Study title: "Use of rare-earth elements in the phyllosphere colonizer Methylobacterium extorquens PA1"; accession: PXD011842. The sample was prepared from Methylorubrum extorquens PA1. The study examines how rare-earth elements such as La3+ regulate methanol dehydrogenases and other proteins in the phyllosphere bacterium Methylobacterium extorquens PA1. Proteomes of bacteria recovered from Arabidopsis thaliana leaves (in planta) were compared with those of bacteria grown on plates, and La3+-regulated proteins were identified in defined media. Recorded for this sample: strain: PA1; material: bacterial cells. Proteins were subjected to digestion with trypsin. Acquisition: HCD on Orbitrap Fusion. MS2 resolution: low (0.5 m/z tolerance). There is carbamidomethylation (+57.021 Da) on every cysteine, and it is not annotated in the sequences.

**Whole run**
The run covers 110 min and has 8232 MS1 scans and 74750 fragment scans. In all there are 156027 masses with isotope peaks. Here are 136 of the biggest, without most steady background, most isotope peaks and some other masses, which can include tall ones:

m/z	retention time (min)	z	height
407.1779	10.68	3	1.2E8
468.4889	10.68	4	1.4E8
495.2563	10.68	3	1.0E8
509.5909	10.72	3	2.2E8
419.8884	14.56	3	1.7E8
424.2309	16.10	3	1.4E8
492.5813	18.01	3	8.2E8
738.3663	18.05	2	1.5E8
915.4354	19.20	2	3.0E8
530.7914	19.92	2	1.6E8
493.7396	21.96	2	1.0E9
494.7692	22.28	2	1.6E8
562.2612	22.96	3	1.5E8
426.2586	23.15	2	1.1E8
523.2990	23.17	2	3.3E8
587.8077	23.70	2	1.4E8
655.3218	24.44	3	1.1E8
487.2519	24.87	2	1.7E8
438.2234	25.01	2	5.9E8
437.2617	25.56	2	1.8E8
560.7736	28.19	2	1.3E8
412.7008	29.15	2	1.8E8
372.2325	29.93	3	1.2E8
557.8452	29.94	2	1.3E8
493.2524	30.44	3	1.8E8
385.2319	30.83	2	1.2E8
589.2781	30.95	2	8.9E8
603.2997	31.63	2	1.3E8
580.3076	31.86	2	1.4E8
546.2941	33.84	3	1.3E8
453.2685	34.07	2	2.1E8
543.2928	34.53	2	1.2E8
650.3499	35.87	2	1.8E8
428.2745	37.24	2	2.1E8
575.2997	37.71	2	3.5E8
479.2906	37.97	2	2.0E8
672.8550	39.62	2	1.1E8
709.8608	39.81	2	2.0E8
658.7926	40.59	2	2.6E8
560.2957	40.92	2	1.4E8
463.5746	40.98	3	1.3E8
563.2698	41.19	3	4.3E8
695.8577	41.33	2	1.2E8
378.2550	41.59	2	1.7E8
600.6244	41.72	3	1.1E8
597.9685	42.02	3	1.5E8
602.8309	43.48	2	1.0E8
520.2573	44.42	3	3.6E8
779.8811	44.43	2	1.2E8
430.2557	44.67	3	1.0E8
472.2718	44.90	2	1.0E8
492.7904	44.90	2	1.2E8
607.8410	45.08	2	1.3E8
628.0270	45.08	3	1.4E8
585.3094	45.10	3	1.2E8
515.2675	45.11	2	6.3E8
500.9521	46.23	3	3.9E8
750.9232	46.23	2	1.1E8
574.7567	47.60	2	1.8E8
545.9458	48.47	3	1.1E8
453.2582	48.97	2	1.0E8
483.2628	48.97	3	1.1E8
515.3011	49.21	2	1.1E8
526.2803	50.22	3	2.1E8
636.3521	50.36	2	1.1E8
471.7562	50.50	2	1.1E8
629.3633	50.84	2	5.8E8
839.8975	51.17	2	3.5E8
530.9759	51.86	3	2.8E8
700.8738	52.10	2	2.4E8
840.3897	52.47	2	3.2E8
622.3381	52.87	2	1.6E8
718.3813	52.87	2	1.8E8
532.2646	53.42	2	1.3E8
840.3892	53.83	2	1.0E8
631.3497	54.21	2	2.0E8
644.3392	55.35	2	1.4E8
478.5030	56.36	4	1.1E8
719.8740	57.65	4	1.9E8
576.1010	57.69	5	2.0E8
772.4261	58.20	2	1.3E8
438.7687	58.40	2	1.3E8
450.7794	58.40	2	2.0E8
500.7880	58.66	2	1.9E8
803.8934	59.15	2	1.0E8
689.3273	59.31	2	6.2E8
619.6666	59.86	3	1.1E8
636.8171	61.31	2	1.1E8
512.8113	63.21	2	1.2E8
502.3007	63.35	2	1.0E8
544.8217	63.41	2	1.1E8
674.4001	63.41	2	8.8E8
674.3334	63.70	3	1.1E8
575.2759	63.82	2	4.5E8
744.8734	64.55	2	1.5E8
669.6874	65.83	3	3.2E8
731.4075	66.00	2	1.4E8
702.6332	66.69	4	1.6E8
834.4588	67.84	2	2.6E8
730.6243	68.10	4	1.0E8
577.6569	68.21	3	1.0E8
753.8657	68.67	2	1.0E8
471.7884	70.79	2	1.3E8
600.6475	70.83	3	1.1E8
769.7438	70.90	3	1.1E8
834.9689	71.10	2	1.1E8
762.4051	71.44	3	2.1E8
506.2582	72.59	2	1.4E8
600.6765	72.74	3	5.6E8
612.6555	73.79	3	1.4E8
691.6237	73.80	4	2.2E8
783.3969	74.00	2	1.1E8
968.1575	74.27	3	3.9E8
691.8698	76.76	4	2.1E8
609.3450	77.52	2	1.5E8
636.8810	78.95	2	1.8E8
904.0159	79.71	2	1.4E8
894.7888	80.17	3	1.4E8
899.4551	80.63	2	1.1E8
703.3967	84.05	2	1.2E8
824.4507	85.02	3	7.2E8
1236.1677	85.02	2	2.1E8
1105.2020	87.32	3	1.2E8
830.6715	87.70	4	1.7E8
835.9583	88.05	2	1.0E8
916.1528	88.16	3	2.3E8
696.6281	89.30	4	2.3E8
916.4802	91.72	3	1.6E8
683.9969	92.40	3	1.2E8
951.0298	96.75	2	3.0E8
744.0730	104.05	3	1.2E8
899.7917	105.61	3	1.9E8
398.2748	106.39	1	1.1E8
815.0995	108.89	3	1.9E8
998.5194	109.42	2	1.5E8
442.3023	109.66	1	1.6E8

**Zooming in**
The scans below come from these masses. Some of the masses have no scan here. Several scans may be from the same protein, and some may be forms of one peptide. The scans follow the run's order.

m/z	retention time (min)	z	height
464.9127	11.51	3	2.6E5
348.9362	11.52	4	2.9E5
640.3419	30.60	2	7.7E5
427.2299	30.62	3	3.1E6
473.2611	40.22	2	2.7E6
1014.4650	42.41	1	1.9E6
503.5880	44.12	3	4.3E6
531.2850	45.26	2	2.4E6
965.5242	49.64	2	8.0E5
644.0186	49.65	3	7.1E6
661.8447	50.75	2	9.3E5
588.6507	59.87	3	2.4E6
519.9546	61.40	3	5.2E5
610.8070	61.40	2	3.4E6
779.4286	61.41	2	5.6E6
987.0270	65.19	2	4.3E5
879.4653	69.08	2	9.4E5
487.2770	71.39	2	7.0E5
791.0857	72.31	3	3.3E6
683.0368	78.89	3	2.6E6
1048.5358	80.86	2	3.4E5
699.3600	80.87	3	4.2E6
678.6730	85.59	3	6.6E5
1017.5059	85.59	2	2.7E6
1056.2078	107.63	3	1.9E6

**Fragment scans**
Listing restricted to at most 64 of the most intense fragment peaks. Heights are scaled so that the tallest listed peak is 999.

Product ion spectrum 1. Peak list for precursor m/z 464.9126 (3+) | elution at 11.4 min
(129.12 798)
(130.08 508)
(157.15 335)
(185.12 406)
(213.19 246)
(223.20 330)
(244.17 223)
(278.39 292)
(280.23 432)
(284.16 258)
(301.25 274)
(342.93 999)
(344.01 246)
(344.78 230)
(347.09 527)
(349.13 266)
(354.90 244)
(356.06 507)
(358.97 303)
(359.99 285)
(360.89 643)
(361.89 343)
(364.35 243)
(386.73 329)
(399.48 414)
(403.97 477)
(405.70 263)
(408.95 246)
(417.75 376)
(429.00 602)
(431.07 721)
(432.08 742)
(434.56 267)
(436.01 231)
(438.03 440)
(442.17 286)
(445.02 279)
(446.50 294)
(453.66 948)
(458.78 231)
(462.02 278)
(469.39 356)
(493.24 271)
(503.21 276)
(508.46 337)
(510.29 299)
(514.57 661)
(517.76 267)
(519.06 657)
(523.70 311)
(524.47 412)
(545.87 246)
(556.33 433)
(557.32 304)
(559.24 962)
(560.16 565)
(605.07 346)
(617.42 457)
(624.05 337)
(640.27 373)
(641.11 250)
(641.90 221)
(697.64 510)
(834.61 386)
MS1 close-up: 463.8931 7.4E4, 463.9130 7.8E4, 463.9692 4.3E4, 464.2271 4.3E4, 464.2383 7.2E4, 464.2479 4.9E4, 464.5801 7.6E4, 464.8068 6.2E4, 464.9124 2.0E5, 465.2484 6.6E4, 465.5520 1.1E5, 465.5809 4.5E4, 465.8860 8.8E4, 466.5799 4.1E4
Top candidate: LAQRIDHPDAEK [near certain, 99%]
Marked peaks: [(129.12, "y1-H2O"), (157.15, "a2"), (185.12, "b2"), (347.09, "y3"), (349.13, "b6++ or y6++"), (408.95, "b7-H2O++"), (417.75, "b7++"), (462.02, "y4"), (469.39, "b4"), (523.70, "b9++"), (559.24, "y5"), (605.07, "y10++"), (624.05, "b11++"), (640.27, "y11++")]

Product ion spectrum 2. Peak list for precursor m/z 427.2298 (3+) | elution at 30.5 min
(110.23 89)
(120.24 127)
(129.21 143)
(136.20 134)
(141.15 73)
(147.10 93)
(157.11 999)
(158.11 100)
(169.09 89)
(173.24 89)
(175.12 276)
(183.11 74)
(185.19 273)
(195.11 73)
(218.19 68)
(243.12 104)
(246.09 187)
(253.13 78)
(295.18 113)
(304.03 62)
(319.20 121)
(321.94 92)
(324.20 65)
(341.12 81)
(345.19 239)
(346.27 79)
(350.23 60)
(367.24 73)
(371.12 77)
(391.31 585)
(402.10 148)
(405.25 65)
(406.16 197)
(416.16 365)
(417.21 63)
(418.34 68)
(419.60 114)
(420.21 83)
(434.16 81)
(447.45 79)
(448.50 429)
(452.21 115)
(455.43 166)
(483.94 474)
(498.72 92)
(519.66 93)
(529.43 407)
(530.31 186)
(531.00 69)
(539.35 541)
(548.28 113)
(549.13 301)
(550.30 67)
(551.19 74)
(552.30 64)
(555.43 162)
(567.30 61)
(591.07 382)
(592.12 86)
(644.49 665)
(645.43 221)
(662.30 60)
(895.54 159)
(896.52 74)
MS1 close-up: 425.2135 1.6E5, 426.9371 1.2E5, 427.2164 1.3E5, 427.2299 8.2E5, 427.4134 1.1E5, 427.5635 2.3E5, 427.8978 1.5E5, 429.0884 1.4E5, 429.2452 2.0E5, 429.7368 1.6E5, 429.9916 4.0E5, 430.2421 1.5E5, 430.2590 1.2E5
Top candidate: ALEAGGHDLAVAR [near certain, 99%]
Marked peaks: [(110.23, "immonium H"), (157.11, "a2 or y1-H2O"), (173.24, "y3++"), (175.12, "y1"), (185.19, "b2"), (246.09, "y2"), (345.19, "y3"), (391.31, "y7++"), (416.16, "y4"), (417.21, "y4 M+1"), (419.60, "y8++"), (448.50, "y9++"), (483.94, "y10++"), (529.43, "y5"), (530.31, "y5 M+1"), (548.28, "y11++"), (644.49, "y6"), (645.43, "y6 M+1"), (895.54, "y9"), (896.52, "y9 M+1")]

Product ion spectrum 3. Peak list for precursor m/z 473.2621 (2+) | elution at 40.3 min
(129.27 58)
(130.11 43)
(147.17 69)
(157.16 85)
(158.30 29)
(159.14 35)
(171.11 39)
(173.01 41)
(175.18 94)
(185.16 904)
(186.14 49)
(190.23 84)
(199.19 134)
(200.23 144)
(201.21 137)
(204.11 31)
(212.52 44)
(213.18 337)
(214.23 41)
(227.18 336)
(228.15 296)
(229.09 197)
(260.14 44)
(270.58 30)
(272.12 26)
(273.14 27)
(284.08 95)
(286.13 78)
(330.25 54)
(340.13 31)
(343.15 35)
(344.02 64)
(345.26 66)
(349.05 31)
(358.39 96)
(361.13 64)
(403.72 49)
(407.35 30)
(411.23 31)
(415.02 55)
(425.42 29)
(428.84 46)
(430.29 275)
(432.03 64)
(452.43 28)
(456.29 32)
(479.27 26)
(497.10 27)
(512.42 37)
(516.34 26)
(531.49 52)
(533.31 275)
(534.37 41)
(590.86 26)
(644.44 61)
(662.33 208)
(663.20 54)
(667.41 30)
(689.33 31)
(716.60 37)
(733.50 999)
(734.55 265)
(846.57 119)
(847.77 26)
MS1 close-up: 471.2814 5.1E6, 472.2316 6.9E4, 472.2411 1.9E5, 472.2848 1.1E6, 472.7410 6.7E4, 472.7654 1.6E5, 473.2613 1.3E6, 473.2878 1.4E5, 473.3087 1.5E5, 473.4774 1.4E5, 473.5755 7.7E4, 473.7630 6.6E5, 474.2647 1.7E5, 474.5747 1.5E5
Top candidate: VLAETAWR [near certain, 99%]
Marked peaks: [(157.16, "y1-H2O"), (159.14, "immonium W"), (175.18, "y1"), (185.16, "a2"), (213.18, "b2"), (284.08, "b3"), (358.39, "y6-H2O++"), (361.13, "y2"), (516.34, "y4-NH3"), (533.31, "y4"), (534.37, "y4 M+1"), (662.33, "y5"), (663.20, "y5 M+1"), (733.50, "y6"), (734.55, "y6 M+1"), (846.57, "y7")]

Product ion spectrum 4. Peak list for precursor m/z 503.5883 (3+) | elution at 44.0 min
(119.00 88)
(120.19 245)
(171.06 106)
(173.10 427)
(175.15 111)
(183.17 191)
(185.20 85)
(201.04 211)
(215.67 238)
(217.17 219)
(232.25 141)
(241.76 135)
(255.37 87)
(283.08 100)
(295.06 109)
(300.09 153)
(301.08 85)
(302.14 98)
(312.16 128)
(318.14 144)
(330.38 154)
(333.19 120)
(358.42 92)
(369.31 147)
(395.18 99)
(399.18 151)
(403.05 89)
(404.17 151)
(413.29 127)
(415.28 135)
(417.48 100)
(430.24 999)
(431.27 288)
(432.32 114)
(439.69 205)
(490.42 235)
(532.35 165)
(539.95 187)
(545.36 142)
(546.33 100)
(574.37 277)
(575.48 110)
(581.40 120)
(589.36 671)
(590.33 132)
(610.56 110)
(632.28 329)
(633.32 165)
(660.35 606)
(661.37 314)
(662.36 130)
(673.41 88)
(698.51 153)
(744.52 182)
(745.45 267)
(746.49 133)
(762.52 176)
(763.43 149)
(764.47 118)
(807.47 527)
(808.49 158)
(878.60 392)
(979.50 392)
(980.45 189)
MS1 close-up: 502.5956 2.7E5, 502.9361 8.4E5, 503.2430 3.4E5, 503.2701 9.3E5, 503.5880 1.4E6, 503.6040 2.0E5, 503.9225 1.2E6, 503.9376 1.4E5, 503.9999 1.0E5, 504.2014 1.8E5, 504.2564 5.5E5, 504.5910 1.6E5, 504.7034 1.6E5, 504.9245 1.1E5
Top candidate: LSETVTAFAGYHGR [near certain, 99%]
Marked peaks: [(120.19, "immonium F"), (173.10, "a2"), (175.15, "y1"), (183.17, "b2-H2O"), (185.20, "y3++"), (232.25, "y2"), (369.31, "y3"), (404.17, "y7++"), (413.29, "b4-H2O"), (439.69, "y8++"), (490.42, "y9++"), (532.35, "y4"), (539.95, "y10++"), (589.36, "y5"), (660.35, "y6"), (661.37, "y6 M+1"), (698.51, "y13++"), (807.47, "y7"), (808.49, "y7 M+1"), (878.60, "y8"), (979.50, "y9"), (980.45, "y9 M+1")]

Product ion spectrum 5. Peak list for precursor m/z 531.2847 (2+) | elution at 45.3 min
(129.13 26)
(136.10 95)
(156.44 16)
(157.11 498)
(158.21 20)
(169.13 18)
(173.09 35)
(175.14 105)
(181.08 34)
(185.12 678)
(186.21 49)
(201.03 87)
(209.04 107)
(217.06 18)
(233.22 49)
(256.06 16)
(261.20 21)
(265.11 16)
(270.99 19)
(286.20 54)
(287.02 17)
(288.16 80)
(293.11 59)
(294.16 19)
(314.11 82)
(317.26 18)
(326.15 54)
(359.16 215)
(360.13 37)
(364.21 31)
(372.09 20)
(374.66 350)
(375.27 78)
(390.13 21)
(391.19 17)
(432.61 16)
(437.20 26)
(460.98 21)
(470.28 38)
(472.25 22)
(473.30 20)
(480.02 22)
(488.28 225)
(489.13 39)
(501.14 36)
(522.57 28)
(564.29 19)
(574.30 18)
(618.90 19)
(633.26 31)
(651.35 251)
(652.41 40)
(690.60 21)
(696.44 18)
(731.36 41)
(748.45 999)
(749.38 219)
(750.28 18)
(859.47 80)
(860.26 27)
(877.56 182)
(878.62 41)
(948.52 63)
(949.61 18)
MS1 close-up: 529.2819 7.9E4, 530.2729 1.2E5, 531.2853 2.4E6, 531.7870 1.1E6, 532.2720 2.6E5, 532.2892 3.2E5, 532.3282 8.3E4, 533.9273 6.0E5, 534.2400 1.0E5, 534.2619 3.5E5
Top candidate: LAEPYEALR [near certain, 99%]
Marked peaks: [(136.10, "immonium Y"), (157.11, "a2"), (175.14, "y1"), (185.12, "b2"), (286.20, "a3"), (288.16, "y2"), (314.11, "b3"), (326.15, "y5++"), (359.16, "y3"), (360.13, "y3 M+1"), (374.66, "y6++"), (470.28, "y4-H2O"), (488.28, "y4"), (489.13, "y4 M+1"), (574.30, "b5"), (633.26, "y5-H2O"), (651.35, "y5"), (652.41, "y5 M+1"), (731.36, "y6-NH3"), (748.45, "y6"), (749.38, "y6 M+1"), (859.47, "y7-H2O or a8"), (877.56, "y7"), (878.62, "y7 M+1"), (948.52, "y8"), (949.61, "y8 M+1")]

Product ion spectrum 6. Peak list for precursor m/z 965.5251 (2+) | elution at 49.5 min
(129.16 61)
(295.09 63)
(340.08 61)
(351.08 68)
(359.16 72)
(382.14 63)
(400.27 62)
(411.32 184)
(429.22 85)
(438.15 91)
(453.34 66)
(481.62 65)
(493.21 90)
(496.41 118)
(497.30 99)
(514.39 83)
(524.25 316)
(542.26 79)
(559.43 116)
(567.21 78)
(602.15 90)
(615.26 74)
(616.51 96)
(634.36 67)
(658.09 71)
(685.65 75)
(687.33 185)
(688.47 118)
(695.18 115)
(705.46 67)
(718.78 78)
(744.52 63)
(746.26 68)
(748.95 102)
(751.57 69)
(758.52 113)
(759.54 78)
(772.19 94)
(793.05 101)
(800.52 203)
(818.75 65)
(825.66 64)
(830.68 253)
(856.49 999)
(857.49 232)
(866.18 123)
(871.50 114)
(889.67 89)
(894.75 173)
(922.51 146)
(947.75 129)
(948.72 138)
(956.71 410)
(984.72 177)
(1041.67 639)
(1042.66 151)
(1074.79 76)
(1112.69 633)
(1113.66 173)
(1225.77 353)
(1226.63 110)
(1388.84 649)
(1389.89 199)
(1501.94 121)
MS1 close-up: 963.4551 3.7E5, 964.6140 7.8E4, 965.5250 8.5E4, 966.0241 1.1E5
Top candidate: AAGAGTIYLAGKPAEAEALR [near certain, 99%]
Marked peaks: [(411.32, "b6-H2O"), (429.22, "b6"), (514.39, "a7"), (524.25, "b7-H2O"), (559.43, "y5"), (687.33, "b8-H2O"), (688.47, "y6"), (695.18, "y13++"), (705.46, "b8"), (751.57, "y14++"), (759.54, "y7"), (793.05, "y15-H2O++"), (800.52, "b9-H2O"), (830.68, "y16++"), (856.49, "y8"), (857.49, "y8 M+1"), (866.18, "y17++"), (871.50, "b10-H2O"), (889.67, "b10"), (894.75, "y18++"), (956.71, "precursor-H2O++"), (984.72, "y9"), (1041.67, "y10"), (1042.66, "y10 M+1"), (1074.79, "b12"), (1112.69, "y11"), (1113.66, "y11 M+1"), (1225.77, "y12"), (1226.63, "y12 M+1"), (1388.84, "y13"), (1389.89, "y13 M+1"), (1501.94, "y14")]

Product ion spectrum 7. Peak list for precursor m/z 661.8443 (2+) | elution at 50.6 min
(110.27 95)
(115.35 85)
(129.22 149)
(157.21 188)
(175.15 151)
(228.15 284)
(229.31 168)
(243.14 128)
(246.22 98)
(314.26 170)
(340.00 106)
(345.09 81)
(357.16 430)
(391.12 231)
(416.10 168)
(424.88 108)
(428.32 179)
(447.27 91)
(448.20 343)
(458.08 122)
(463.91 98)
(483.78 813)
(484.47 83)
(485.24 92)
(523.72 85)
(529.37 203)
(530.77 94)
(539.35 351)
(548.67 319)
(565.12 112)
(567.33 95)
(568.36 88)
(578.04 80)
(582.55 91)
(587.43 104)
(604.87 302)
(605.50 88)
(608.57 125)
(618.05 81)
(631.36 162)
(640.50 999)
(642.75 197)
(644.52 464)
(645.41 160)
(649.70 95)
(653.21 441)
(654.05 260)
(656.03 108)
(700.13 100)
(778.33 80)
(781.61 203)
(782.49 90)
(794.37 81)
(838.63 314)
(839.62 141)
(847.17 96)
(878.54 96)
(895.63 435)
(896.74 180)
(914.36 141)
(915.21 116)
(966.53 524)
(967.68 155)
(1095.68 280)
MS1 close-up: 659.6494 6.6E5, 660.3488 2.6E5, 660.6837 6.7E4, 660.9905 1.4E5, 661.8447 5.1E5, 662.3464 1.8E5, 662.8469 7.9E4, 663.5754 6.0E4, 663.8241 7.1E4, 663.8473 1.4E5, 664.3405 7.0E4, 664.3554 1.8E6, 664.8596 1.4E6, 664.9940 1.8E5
Relative to scan 2, the neutral mass is about 43.01 Da heavier. Shared peaks include that scan's y2, y3, y5, y6, y9, y9++, y10++ and y11++. Moved by the same mass: scan 2's b2 to 228.15.
Top candidate: (carb)-ALEAGGHDLAVAR [very likely, 90%]
Marked peaks: [(110.27, "immonium H"), (157.21, "y1-H2O"), (175.15, "y1"), (228.15, "b2"), (246.22, "y2"), (345.09, "y3"), (357.16, "b3"), (428.32, "b4"), (448.20, "y9++"), (483.78, "y10++"), (485.24, "b5"), (529.37, "y5"), (539.35, "b11++ or y11-H2O++"), (548.67, "y11++"), (604.87, "y12++"), (644.52, "y6"), (645.41, "y6 M+1"), (653.21, "precursor-H2O++"), (781.61, "y7"), (782.49, "y7 M+1"), (794.37, "b8"), (838.63, "y8"), (839.62, "y8 M+1"), (878.54, "y9-NH3"), (895.63, "y9"), (896.74, "y9 M+1"), (966.53, "y10"), (967.68, "y10 M+1"), (1095.68, "y11")]

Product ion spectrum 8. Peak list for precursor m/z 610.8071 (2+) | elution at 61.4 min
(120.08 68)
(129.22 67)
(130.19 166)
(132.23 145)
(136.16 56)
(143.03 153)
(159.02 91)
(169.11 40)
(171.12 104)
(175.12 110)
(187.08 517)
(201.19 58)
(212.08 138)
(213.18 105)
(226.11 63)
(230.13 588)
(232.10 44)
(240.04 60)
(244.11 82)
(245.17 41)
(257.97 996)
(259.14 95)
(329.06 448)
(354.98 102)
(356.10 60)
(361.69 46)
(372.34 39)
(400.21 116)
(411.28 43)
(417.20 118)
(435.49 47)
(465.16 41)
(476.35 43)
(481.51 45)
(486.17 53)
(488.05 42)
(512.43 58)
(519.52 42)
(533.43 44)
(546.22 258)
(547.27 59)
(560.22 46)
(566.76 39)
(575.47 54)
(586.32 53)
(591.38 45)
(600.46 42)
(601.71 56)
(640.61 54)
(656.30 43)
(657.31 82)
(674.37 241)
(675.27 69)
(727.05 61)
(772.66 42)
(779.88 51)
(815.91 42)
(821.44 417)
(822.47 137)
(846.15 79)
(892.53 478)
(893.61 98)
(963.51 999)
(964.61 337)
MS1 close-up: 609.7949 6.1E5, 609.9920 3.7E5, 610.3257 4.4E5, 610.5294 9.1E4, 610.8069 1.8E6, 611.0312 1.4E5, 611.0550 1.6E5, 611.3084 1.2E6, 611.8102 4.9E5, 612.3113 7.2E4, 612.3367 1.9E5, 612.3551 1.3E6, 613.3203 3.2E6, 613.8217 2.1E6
Top candidate: AWAAFQEIER [near certain, 99%]
Marked peaks: [(120.08, "immonium F"), (159.02, "immonium W"), (175.12, "y1"), (230.13, "a2"), (240.04, "b2-H2O"), (257.97, "b2"), (329.06, "b3"), (400.21, "b4"), (411.28, "y6++"), (417.20, "y3"), (546.22, "y4"), (547.27, "b5"), (575.47, "y9++"), (656.30, "y5-H2O"), (657.31, "b6-H2O or y5-NH3"), (674.37, "y5"), (821.44, "y6"), (822.47, "y6 M+1"), (892.53, "y7"), (893.61, "y7 M+1"), (963.51, "y8"), (964.61, "y8 M+1")]

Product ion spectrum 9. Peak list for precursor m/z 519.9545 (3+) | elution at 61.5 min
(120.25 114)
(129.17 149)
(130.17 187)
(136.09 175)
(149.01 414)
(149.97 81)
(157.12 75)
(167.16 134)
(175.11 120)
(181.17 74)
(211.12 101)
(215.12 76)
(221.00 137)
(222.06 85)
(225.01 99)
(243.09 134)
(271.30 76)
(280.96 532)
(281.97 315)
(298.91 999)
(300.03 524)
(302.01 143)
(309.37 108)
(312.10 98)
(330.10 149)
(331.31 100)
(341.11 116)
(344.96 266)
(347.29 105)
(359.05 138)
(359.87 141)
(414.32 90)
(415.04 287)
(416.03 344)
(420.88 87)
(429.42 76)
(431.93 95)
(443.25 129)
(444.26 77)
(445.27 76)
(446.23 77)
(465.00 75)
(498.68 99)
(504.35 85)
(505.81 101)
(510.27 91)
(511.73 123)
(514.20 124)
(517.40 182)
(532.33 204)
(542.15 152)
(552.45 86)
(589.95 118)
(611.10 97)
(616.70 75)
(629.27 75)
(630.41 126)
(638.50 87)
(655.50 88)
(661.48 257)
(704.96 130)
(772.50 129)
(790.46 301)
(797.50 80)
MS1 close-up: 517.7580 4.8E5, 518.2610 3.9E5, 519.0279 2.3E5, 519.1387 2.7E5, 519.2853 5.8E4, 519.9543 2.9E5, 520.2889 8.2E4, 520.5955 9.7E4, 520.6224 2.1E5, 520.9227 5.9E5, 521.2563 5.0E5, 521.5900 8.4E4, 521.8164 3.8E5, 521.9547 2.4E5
Top candidate: NSQIVLIEESNLAK [near certain, 99%]
Marked peaks: [(312.10, "b3-H2O"), (330.10, "b3"), (443.25, "b4"), (532.33, "y5"), (655.50, "b6"), (661.48, "y6"), (790.46, "y7")]

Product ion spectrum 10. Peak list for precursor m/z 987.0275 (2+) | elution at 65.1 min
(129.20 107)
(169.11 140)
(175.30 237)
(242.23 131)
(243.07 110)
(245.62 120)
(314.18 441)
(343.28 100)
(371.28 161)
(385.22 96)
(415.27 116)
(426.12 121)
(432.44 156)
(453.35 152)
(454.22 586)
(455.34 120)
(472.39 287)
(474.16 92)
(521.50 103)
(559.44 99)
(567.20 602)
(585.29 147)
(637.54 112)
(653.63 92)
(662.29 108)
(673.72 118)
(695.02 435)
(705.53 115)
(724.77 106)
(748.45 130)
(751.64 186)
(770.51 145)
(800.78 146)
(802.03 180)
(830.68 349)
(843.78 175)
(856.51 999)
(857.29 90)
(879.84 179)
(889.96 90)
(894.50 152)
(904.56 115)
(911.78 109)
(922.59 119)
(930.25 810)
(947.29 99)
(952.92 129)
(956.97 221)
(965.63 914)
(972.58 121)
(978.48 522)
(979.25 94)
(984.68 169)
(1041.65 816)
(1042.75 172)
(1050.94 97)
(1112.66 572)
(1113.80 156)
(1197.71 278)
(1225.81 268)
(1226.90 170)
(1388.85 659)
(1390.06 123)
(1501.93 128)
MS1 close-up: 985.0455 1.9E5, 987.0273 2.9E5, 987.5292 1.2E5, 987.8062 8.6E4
Compared with scan 6, this peptide measures about 43.00 Da heavier. Recurring here: scan 6's y11, y12, y13, y13++, y14, y14++, y16++ and y18++. Shifted by that mass: scan 6's b6 to 472.39, b8 to 748.45.
Top candidate: (carb)-AAGAGTIYLAGKPAEAEALR [very likely, 90%]
Marked peaks: [(175.30, "y1"), (314.18, "b4"), (343.28, "a5"), (371.28, "b5"), (454.22, "b6-H2O"), (455.34, "b6-H2O M+1"), (472.39, "b6"), (521.50, "y10++"), (559.44, "y5"), (585.29, "b7"), (695.02, "y13++"), (748.45, "b8"), (751.64, "y14++"), (802.03, "y15++"), (830.68, "y16++"), (856.51, "y8"), (894.50, "y18++"), (904.56, "a10"), (930.25, "y19++"), (978.48, "precursor-H2O++"), (984.68, "y9"), (1041.65, "y10"), (1042.75, "y10 M+1"), (1112.66, "y11"), (1113.80, "y11 M+1"), (1197.71, "b13-NH3"), (1225.81, "y12"), (1226.90, "y12 M+1"), (1388.85, "y13"), (1501.93, "y14")]

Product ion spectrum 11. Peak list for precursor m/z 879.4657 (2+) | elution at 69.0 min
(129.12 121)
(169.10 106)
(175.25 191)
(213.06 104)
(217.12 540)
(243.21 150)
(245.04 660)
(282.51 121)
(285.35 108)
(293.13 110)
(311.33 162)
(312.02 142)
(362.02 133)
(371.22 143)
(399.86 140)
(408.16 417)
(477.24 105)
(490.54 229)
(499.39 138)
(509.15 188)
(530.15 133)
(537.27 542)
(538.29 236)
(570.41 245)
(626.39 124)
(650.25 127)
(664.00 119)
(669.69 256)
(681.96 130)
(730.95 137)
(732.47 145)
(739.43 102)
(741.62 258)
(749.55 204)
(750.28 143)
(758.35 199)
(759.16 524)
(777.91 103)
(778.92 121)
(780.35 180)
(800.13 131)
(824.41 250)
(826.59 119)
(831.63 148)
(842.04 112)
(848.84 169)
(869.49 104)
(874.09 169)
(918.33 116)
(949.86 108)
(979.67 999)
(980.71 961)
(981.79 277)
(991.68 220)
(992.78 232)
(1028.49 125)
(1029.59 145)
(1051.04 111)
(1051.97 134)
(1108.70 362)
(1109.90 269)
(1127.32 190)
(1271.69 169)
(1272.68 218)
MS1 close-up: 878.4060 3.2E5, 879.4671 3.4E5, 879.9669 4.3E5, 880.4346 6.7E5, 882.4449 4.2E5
Top candidate: IEPFYEPAAAVAQPVR [near certain, 99%]
Marked peaks: [(175.25, "y1"), (243.21, "b2"), (371.22, "y3"), (490.54, "y10++"), (499.39, "y4"), (570.41, "y5"), (979.67, "y10"), (1108.70, "y11"), (1109.90, "y11 M+1"), (1271.69, "y12")]

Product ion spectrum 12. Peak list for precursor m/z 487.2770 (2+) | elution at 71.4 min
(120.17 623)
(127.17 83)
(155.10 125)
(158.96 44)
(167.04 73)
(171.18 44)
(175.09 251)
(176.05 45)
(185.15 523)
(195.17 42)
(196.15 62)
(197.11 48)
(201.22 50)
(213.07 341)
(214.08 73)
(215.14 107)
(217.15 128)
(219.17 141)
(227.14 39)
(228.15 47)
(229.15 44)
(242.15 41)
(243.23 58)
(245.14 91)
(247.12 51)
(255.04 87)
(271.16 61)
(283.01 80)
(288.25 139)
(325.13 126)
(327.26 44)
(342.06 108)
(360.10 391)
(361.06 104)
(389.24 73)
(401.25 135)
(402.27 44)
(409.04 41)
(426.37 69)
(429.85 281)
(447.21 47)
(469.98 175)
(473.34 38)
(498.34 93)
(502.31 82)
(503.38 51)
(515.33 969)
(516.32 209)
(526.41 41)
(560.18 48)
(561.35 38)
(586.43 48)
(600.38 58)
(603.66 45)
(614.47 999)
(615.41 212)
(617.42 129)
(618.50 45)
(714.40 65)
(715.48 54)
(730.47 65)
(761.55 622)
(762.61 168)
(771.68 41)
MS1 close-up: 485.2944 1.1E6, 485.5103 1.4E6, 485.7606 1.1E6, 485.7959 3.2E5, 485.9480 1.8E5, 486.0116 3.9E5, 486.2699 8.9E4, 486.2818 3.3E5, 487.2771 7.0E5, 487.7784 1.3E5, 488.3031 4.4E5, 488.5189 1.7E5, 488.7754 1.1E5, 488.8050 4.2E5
Top candidate: DPFVNILR [near certain, 99%]
Marked peaks: [(120.17, "immonium F"), (175.09, "y1"), (185.15, "a2"), (195.17, "b2-H2O"), (213.07, "b2"), (271.16, "y2-NH3"), (288.25, "y2"), (342.06, "b3-H2O"), (360.10, "b3"), (361.06, "b3 M+1"), (401.25, "y3"), (402.27, "y3 M+1"), (429.85, "y7++"), (498.34, "y4-NH3"), (515.33, "y4"), (516.32, "y4 M+1"), (614.47, "y5"), (615.41, "y5 M+1"), (761.55, "y6"), (762.61, "y6 M+1")]

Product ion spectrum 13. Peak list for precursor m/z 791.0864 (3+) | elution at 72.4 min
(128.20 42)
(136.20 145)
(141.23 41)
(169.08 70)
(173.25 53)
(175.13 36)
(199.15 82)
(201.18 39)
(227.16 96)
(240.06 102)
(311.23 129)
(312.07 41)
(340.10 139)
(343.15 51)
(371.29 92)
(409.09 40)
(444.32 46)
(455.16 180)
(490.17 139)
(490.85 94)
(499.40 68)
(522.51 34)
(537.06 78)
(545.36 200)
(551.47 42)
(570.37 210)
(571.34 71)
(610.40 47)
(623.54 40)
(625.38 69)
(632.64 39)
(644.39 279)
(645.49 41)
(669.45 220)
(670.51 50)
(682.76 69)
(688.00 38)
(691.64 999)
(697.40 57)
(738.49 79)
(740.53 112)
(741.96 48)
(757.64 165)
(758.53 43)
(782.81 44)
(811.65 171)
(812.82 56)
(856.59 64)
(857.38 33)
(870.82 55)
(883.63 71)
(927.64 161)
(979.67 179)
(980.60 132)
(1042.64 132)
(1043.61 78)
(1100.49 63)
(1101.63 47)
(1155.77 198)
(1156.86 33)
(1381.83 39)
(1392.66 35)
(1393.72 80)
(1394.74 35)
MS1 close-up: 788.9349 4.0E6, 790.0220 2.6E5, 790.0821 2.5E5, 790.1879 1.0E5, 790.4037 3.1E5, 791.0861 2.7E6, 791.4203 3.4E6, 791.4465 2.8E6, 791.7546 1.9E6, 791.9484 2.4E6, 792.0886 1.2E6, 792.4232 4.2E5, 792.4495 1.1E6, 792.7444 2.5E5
Relative to scan 11, the neutral mass is about 613.32 Da heavier. Shared peaks include that scan's y1, y3, y4, y5 and y10. Moved by the same mass: scan 11's b2 to 856.59 (b8 here).
Top candidate: TADGLRIEPFYEPAAAVAQPVR [near certain, 99%]
Marked peaks: [(136.20, "immonium Y"), (175.13, "y1"), (371.29, "y3"), (499.40, "y4"), (570.37, "y5"), (571.34, "y5 M+1"), (669.45, "y6"), (670.51, "y6 M+1"), (688.00, "b12-H2O++"), (740.53, "y7"), (757.64, "y21+++"), (811.65, "y8"), (812.82, "y8 M+1"), (856.59, "b8"), (979.67, "y10"), (980.60, "y10 M+1"), (1042.64, "y19++"), (1392.66, "b12")]

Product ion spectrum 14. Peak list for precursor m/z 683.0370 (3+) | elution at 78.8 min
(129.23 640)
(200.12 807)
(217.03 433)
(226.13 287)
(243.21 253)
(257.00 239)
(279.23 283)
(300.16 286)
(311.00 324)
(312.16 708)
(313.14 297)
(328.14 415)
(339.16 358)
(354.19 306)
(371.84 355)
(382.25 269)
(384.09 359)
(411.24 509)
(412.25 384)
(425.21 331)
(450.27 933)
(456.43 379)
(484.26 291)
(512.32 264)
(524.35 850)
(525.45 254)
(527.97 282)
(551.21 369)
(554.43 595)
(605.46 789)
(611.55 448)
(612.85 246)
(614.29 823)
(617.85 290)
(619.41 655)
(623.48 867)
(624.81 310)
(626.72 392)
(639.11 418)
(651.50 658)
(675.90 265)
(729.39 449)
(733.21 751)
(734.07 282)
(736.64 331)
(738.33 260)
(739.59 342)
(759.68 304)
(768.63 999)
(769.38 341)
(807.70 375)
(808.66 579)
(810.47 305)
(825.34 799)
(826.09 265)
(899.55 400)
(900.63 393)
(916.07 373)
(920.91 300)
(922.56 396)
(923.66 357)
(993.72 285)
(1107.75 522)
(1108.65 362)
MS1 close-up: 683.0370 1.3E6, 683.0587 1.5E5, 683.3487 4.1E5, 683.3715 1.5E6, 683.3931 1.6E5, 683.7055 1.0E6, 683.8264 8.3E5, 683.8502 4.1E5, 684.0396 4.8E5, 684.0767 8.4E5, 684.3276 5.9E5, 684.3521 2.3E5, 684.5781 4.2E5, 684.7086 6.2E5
Top candidate: AGAQALADLEGGADALVLVHR [near certain, 99%]
Marked peaks: [(200.12, "b3"), (300.16, "a4"), (312.16, "y2"), (328.14, "b4"), (382.25, "b5-NH3"), (411.24, "y3"), (484.26, "a6"), (512.32, "b6"), (524.35, "y4"), (525.45, "y4 M+1"), (527.97, "b12++"), (554.43, "y11++ or b13-H2O++"), (623.48, "y5"), (733.21, "y14++"), (736.64, "y6"), (768.63, "y15++"), (825.34, "y16++"), (922.56, "y8"), (993.72, "y9"), (1107.75, "y11"), (1108.65, "y11 M+1")]

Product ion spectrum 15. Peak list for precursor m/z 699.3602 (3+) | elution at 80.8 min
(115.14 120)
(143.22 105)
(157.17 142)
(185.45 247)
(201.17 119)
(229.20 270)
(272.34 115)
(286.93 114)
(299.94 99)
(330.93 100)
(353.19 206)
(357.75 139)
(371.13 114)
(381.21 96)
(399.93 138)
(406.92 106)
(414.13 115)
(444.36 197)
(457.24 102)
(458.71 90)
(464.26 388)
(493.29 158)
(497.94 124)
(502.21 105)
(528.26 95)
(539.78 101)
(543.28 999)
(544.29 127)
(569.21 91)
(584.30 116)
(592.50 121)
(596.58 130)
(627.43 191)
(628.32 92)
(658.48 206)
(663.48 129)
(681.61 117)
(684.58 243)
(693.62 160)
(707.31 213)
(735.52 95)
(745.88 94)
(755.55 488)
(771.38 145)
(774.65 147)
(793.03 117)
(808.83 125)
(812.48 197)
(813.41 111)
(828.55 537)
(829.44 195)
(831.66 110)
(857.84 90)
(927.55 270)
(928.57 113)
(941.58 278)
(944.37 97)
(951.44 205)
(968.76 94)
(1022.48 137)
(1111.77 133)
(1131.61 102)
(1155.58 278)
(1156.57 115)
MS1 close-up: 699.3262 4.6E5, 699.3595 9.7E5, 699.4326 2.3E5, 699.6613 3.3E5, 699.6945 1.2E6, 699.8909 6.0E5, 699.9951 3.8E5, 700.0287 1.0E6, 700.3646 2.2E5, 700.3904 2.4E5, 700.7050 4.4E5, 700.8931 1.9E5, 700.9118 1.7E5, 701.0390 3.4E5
Top candidate: RGDDPSALDLDLGLDPIGTR [very likely, 90%]
Marked peaks: [(157.17, "y1-H2O"), (272.34, "y5++"), (406.92, "b8++"), (444.36, "b4"), (464.26, "b9++"), (543.28, "y5"), (544.29, "y5 M+1"), (658.48, "y6"), (663.48, "b13++"), (693.62, "precursor-H2O+++"), (771.38, "y7"), (812.48, "b8"), (813.41, "b8 M+1"), (828.55, "y8"), (829.44, "y8 M+1"), (927.55, "b9"), (928.57, "b9 M+1"), (941.58, "y9"), (1155.58, "b11"), (1156.57, "b11 M+1")]

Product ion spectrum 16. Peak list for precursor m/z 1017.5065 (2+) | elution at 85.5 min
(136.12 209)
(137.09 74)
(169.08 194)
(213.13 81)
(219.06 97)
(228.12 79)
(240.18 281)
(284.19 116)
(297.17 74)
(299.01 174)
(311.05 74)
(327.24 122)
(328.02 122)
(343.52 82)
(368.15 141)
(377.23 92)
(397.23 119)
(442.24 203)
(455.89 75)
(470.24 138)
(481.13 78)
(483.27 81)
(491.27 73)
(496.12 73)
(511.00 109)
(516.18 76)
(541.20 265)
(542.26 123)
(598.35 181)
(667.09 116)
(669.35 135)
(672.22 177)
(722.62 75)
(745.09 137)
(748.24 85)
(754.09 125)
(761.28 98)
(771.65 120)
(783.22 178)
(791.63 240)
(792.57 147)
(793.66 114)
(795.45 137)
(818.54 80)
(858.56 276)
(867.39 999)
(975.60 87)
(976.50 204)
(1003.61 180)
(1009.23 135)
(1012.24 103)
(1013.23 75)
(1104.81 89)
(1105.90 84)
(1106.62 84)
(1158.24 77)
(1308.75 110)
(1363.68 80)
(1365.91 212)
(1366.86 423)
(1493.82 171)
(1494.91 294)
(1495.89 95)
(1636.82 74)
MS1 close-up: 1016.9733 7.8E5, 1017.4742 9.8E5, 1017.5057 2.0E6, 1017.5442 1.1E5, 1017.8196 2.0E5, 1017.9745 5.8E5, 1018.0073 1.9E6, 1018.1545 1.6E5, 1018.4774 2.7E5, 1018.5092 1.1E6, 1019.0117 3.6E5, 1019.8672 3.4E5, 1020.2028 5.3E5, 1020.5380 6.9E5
Top candidate: VSDPAAGAGGFEALTAELTEK [near certain, 99%]
Marked peaks: [(169.08, "b2-H2O"), (284.19, "b3-H2O"), (377.23, "y3"), (442.24, "a5"), (470.24, "b5"), (541.20, "b6"), (542.26, "b6 M+1"), (598.35, "b7"), (669.35, "b8"), (783.22, "b10 or y16++"), (791.63, "y7"), (792.57, "y7 M+1"), (818.54, "y17++"), (867.39, "y18++"), (975.60, "y9"), (1104.81, "y10"), (1308.75, "y12"), (1365.91, "y13"), (1493.82, "y15")]

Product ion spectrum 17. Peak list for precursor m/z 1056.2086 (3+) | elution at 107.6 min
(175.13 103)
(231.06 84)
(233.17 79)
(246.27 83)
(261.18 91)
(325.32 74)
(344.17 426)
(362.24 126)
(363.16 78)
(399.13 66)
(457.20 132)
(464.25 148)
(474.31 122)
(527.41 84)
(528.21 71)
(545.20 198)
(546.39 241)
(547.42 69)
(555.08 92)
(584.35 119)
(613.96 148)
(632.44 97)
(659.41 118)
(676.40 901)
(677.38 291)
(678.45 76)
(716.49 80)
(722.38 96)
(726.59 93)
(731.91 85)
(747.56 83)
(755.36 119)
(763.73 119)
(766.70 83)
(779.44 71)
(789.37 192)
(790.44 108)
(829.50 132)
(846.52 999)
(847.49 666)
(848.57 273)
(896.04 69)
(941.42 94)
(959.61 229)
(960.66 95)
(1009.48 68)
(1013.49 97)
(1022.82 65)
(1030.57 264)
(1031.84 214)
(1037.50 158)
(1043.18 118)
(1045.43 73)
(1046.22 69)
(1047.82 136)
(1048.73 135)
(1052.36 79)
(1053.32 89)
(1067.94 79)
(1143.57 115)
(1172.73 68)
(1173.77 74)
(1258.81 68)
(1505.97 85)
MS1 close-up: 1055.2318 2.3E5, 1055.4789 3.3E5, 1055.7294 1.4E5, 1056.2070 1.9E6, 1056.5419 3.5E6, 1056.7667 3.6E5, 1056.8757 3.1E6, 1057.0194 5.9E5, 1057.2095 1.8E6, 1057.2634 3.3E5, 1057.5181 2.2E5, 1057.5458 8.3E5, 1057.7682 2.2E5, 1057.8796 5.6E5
Top candidate: TTMASASAGLGGADSVTALPYTLALGLPDAFAR [very likely, 90%]
Marked peaks: [(175.13, "y1"), (246.27, "y2"), (464.25, "y4"), (474.31, "b5-H2O"), (545.20, "b6-H2O"), (659.41, "y6-NH3"), (676.40, "y6"), (677.38, "y6 M+1"), (789.37, "y7"), (790.44, "y7 M+1"), (829.50, "y8-NH3"), (846.52, "y8"), (847.49, "y8 M+1"), (959.61, "y9"), (960.66, "y9 M+1"), (1013.49, "y10-NH3"), (1030.57, "y10"), (1143.57, "y11")]

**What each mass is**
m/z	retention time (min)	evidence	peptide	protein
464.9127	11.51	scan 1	LAQRIDHPDAEK	Methylmalonyl-CoA mutase subunit beta (A0AAX3WNP2)
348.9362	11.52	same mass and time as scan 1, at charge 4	LAQRIDHPDAEK	Methylmalonyl-CoA mutase subunit beta (A0AAX3WNP2)
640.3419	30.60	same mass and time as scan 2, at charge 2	ALEAGGHDLAVAR	a variant or close relative of Methylmalonyl-CoA mutase subunit beta (A0AAX3WNP2)
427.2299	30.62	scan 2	ALEAGGHDLAVAR	a variant or close relative of Methylmalonyl-CoA mutase subunit beta (A0AAX3WNP2)
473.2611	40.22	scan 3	VLAETAWR	Methylmalonyl-CoA mutase subunit beta (A0AAX3WNP2)
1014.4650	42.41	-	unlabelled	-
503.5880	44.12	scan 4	LSETVTAFAGYHGR	Methylmalonyl-CoA mutase subunit beta (A0AAX3WNP2)
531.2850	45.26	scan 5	LAEPYEALR	Methylmalonyl-CoA mutase subunit beta (A0AAX3WNP2)
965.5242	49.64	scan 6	AAGAGTIYLAGKPAEAEALR	a variant or close relative of Methylmalonyl-CoA mutase subunit beta (A0AAX3WNP2)
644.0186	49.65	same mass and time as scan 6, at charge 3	AAGAGTIYLAGKPAEAEALR	a variant or close relative of Methylmalonyl-CoA mutase subunit beta (A0AAX3WNP2)
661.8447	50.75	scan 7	(carb)-ALEAGGHDLAVAR	a variant or close relative of Methylmalonyl-CoA mutase subunit beta (A0AAX3WNP2)
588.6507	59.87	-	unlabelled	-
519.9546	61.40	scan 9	NSQIVLIEESNLAK	Methylmalonyl-CoA mutase subunit beta (A0AAX3WNP2)
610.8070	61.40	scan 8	AWAAFQEIER	Methylmalonyl-CoA mutase subunit beta (A0AAX3WNP2)
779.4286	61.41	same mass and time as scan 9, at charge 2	NSQIVLIEESNLAK	Methylmalonyl-CoA mutase subunit beta (A0AAX3WNP2)
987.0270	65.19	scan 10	(carb)-AAGAGTIYLAGKPAEAEALR	a variant or close relative of Methylmalonyl-CoA mutase subunit beta (A0AAX3WNP2)
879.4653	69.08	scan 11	IEPFYEPAAAVAQPVR	Methylmalonyl-CoA mutase subunit beta (A0AAX3WNP2)
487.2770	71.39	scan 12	DPFVNILR	Methylmalonyl-CoA mutase subunit beta (A0AAX3WNP2)
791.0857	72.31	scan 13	TADGLRIEPFYEPAAAVAQPVR	Methylmalonyl-CoA mutase subunit beta (A0AAX3WNP2)
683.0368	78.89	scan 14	AGAQALADLEGGADALVLVHR	Methylmalonyl-CoA mutase subunit beta (A0AAX3WNP2)
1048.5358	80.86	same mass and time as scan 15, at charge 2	RGDDPSALDLDLGLDPIGTR	Methylmalonyl-CoA mutase subunit beta (A0AAX3WNP2)
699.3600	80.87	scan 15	RGDDPSALDLDLGLDPIGTR	Methylmalonyl-CoA mutase subunit beta (A0AAX3WNP2)
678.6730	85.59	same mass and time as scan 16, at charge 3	VSDPAAGAGGFEALTAELTEK	Methylmalonyl-CoA mutase subunit beta (A0AAX3WNP2)
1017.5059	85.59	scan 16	VSDPAAGAGGFEALTAELTEK	Methylmalonyl-CoA mutase subunit beta (A0AAX3WNP2)
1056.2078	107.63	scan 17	TTMASASAGLGGADSVTALPYTLALGLPDAFAR	Methylmalonyl-CoA mutase subunit beta (A0AAX3WNP2)

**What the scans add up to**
- Scans 1, 2, 3, 4, 5, 6, 7, 8, 9, 10, 11, 12, 13, 14, 15, 16 and 17: 15 peptides of Methylmalonyl-CoA mutase subunit beta (KEC54_13405, A0AAX3WNP2, Methylorubrum extorquens) or of its close relatives.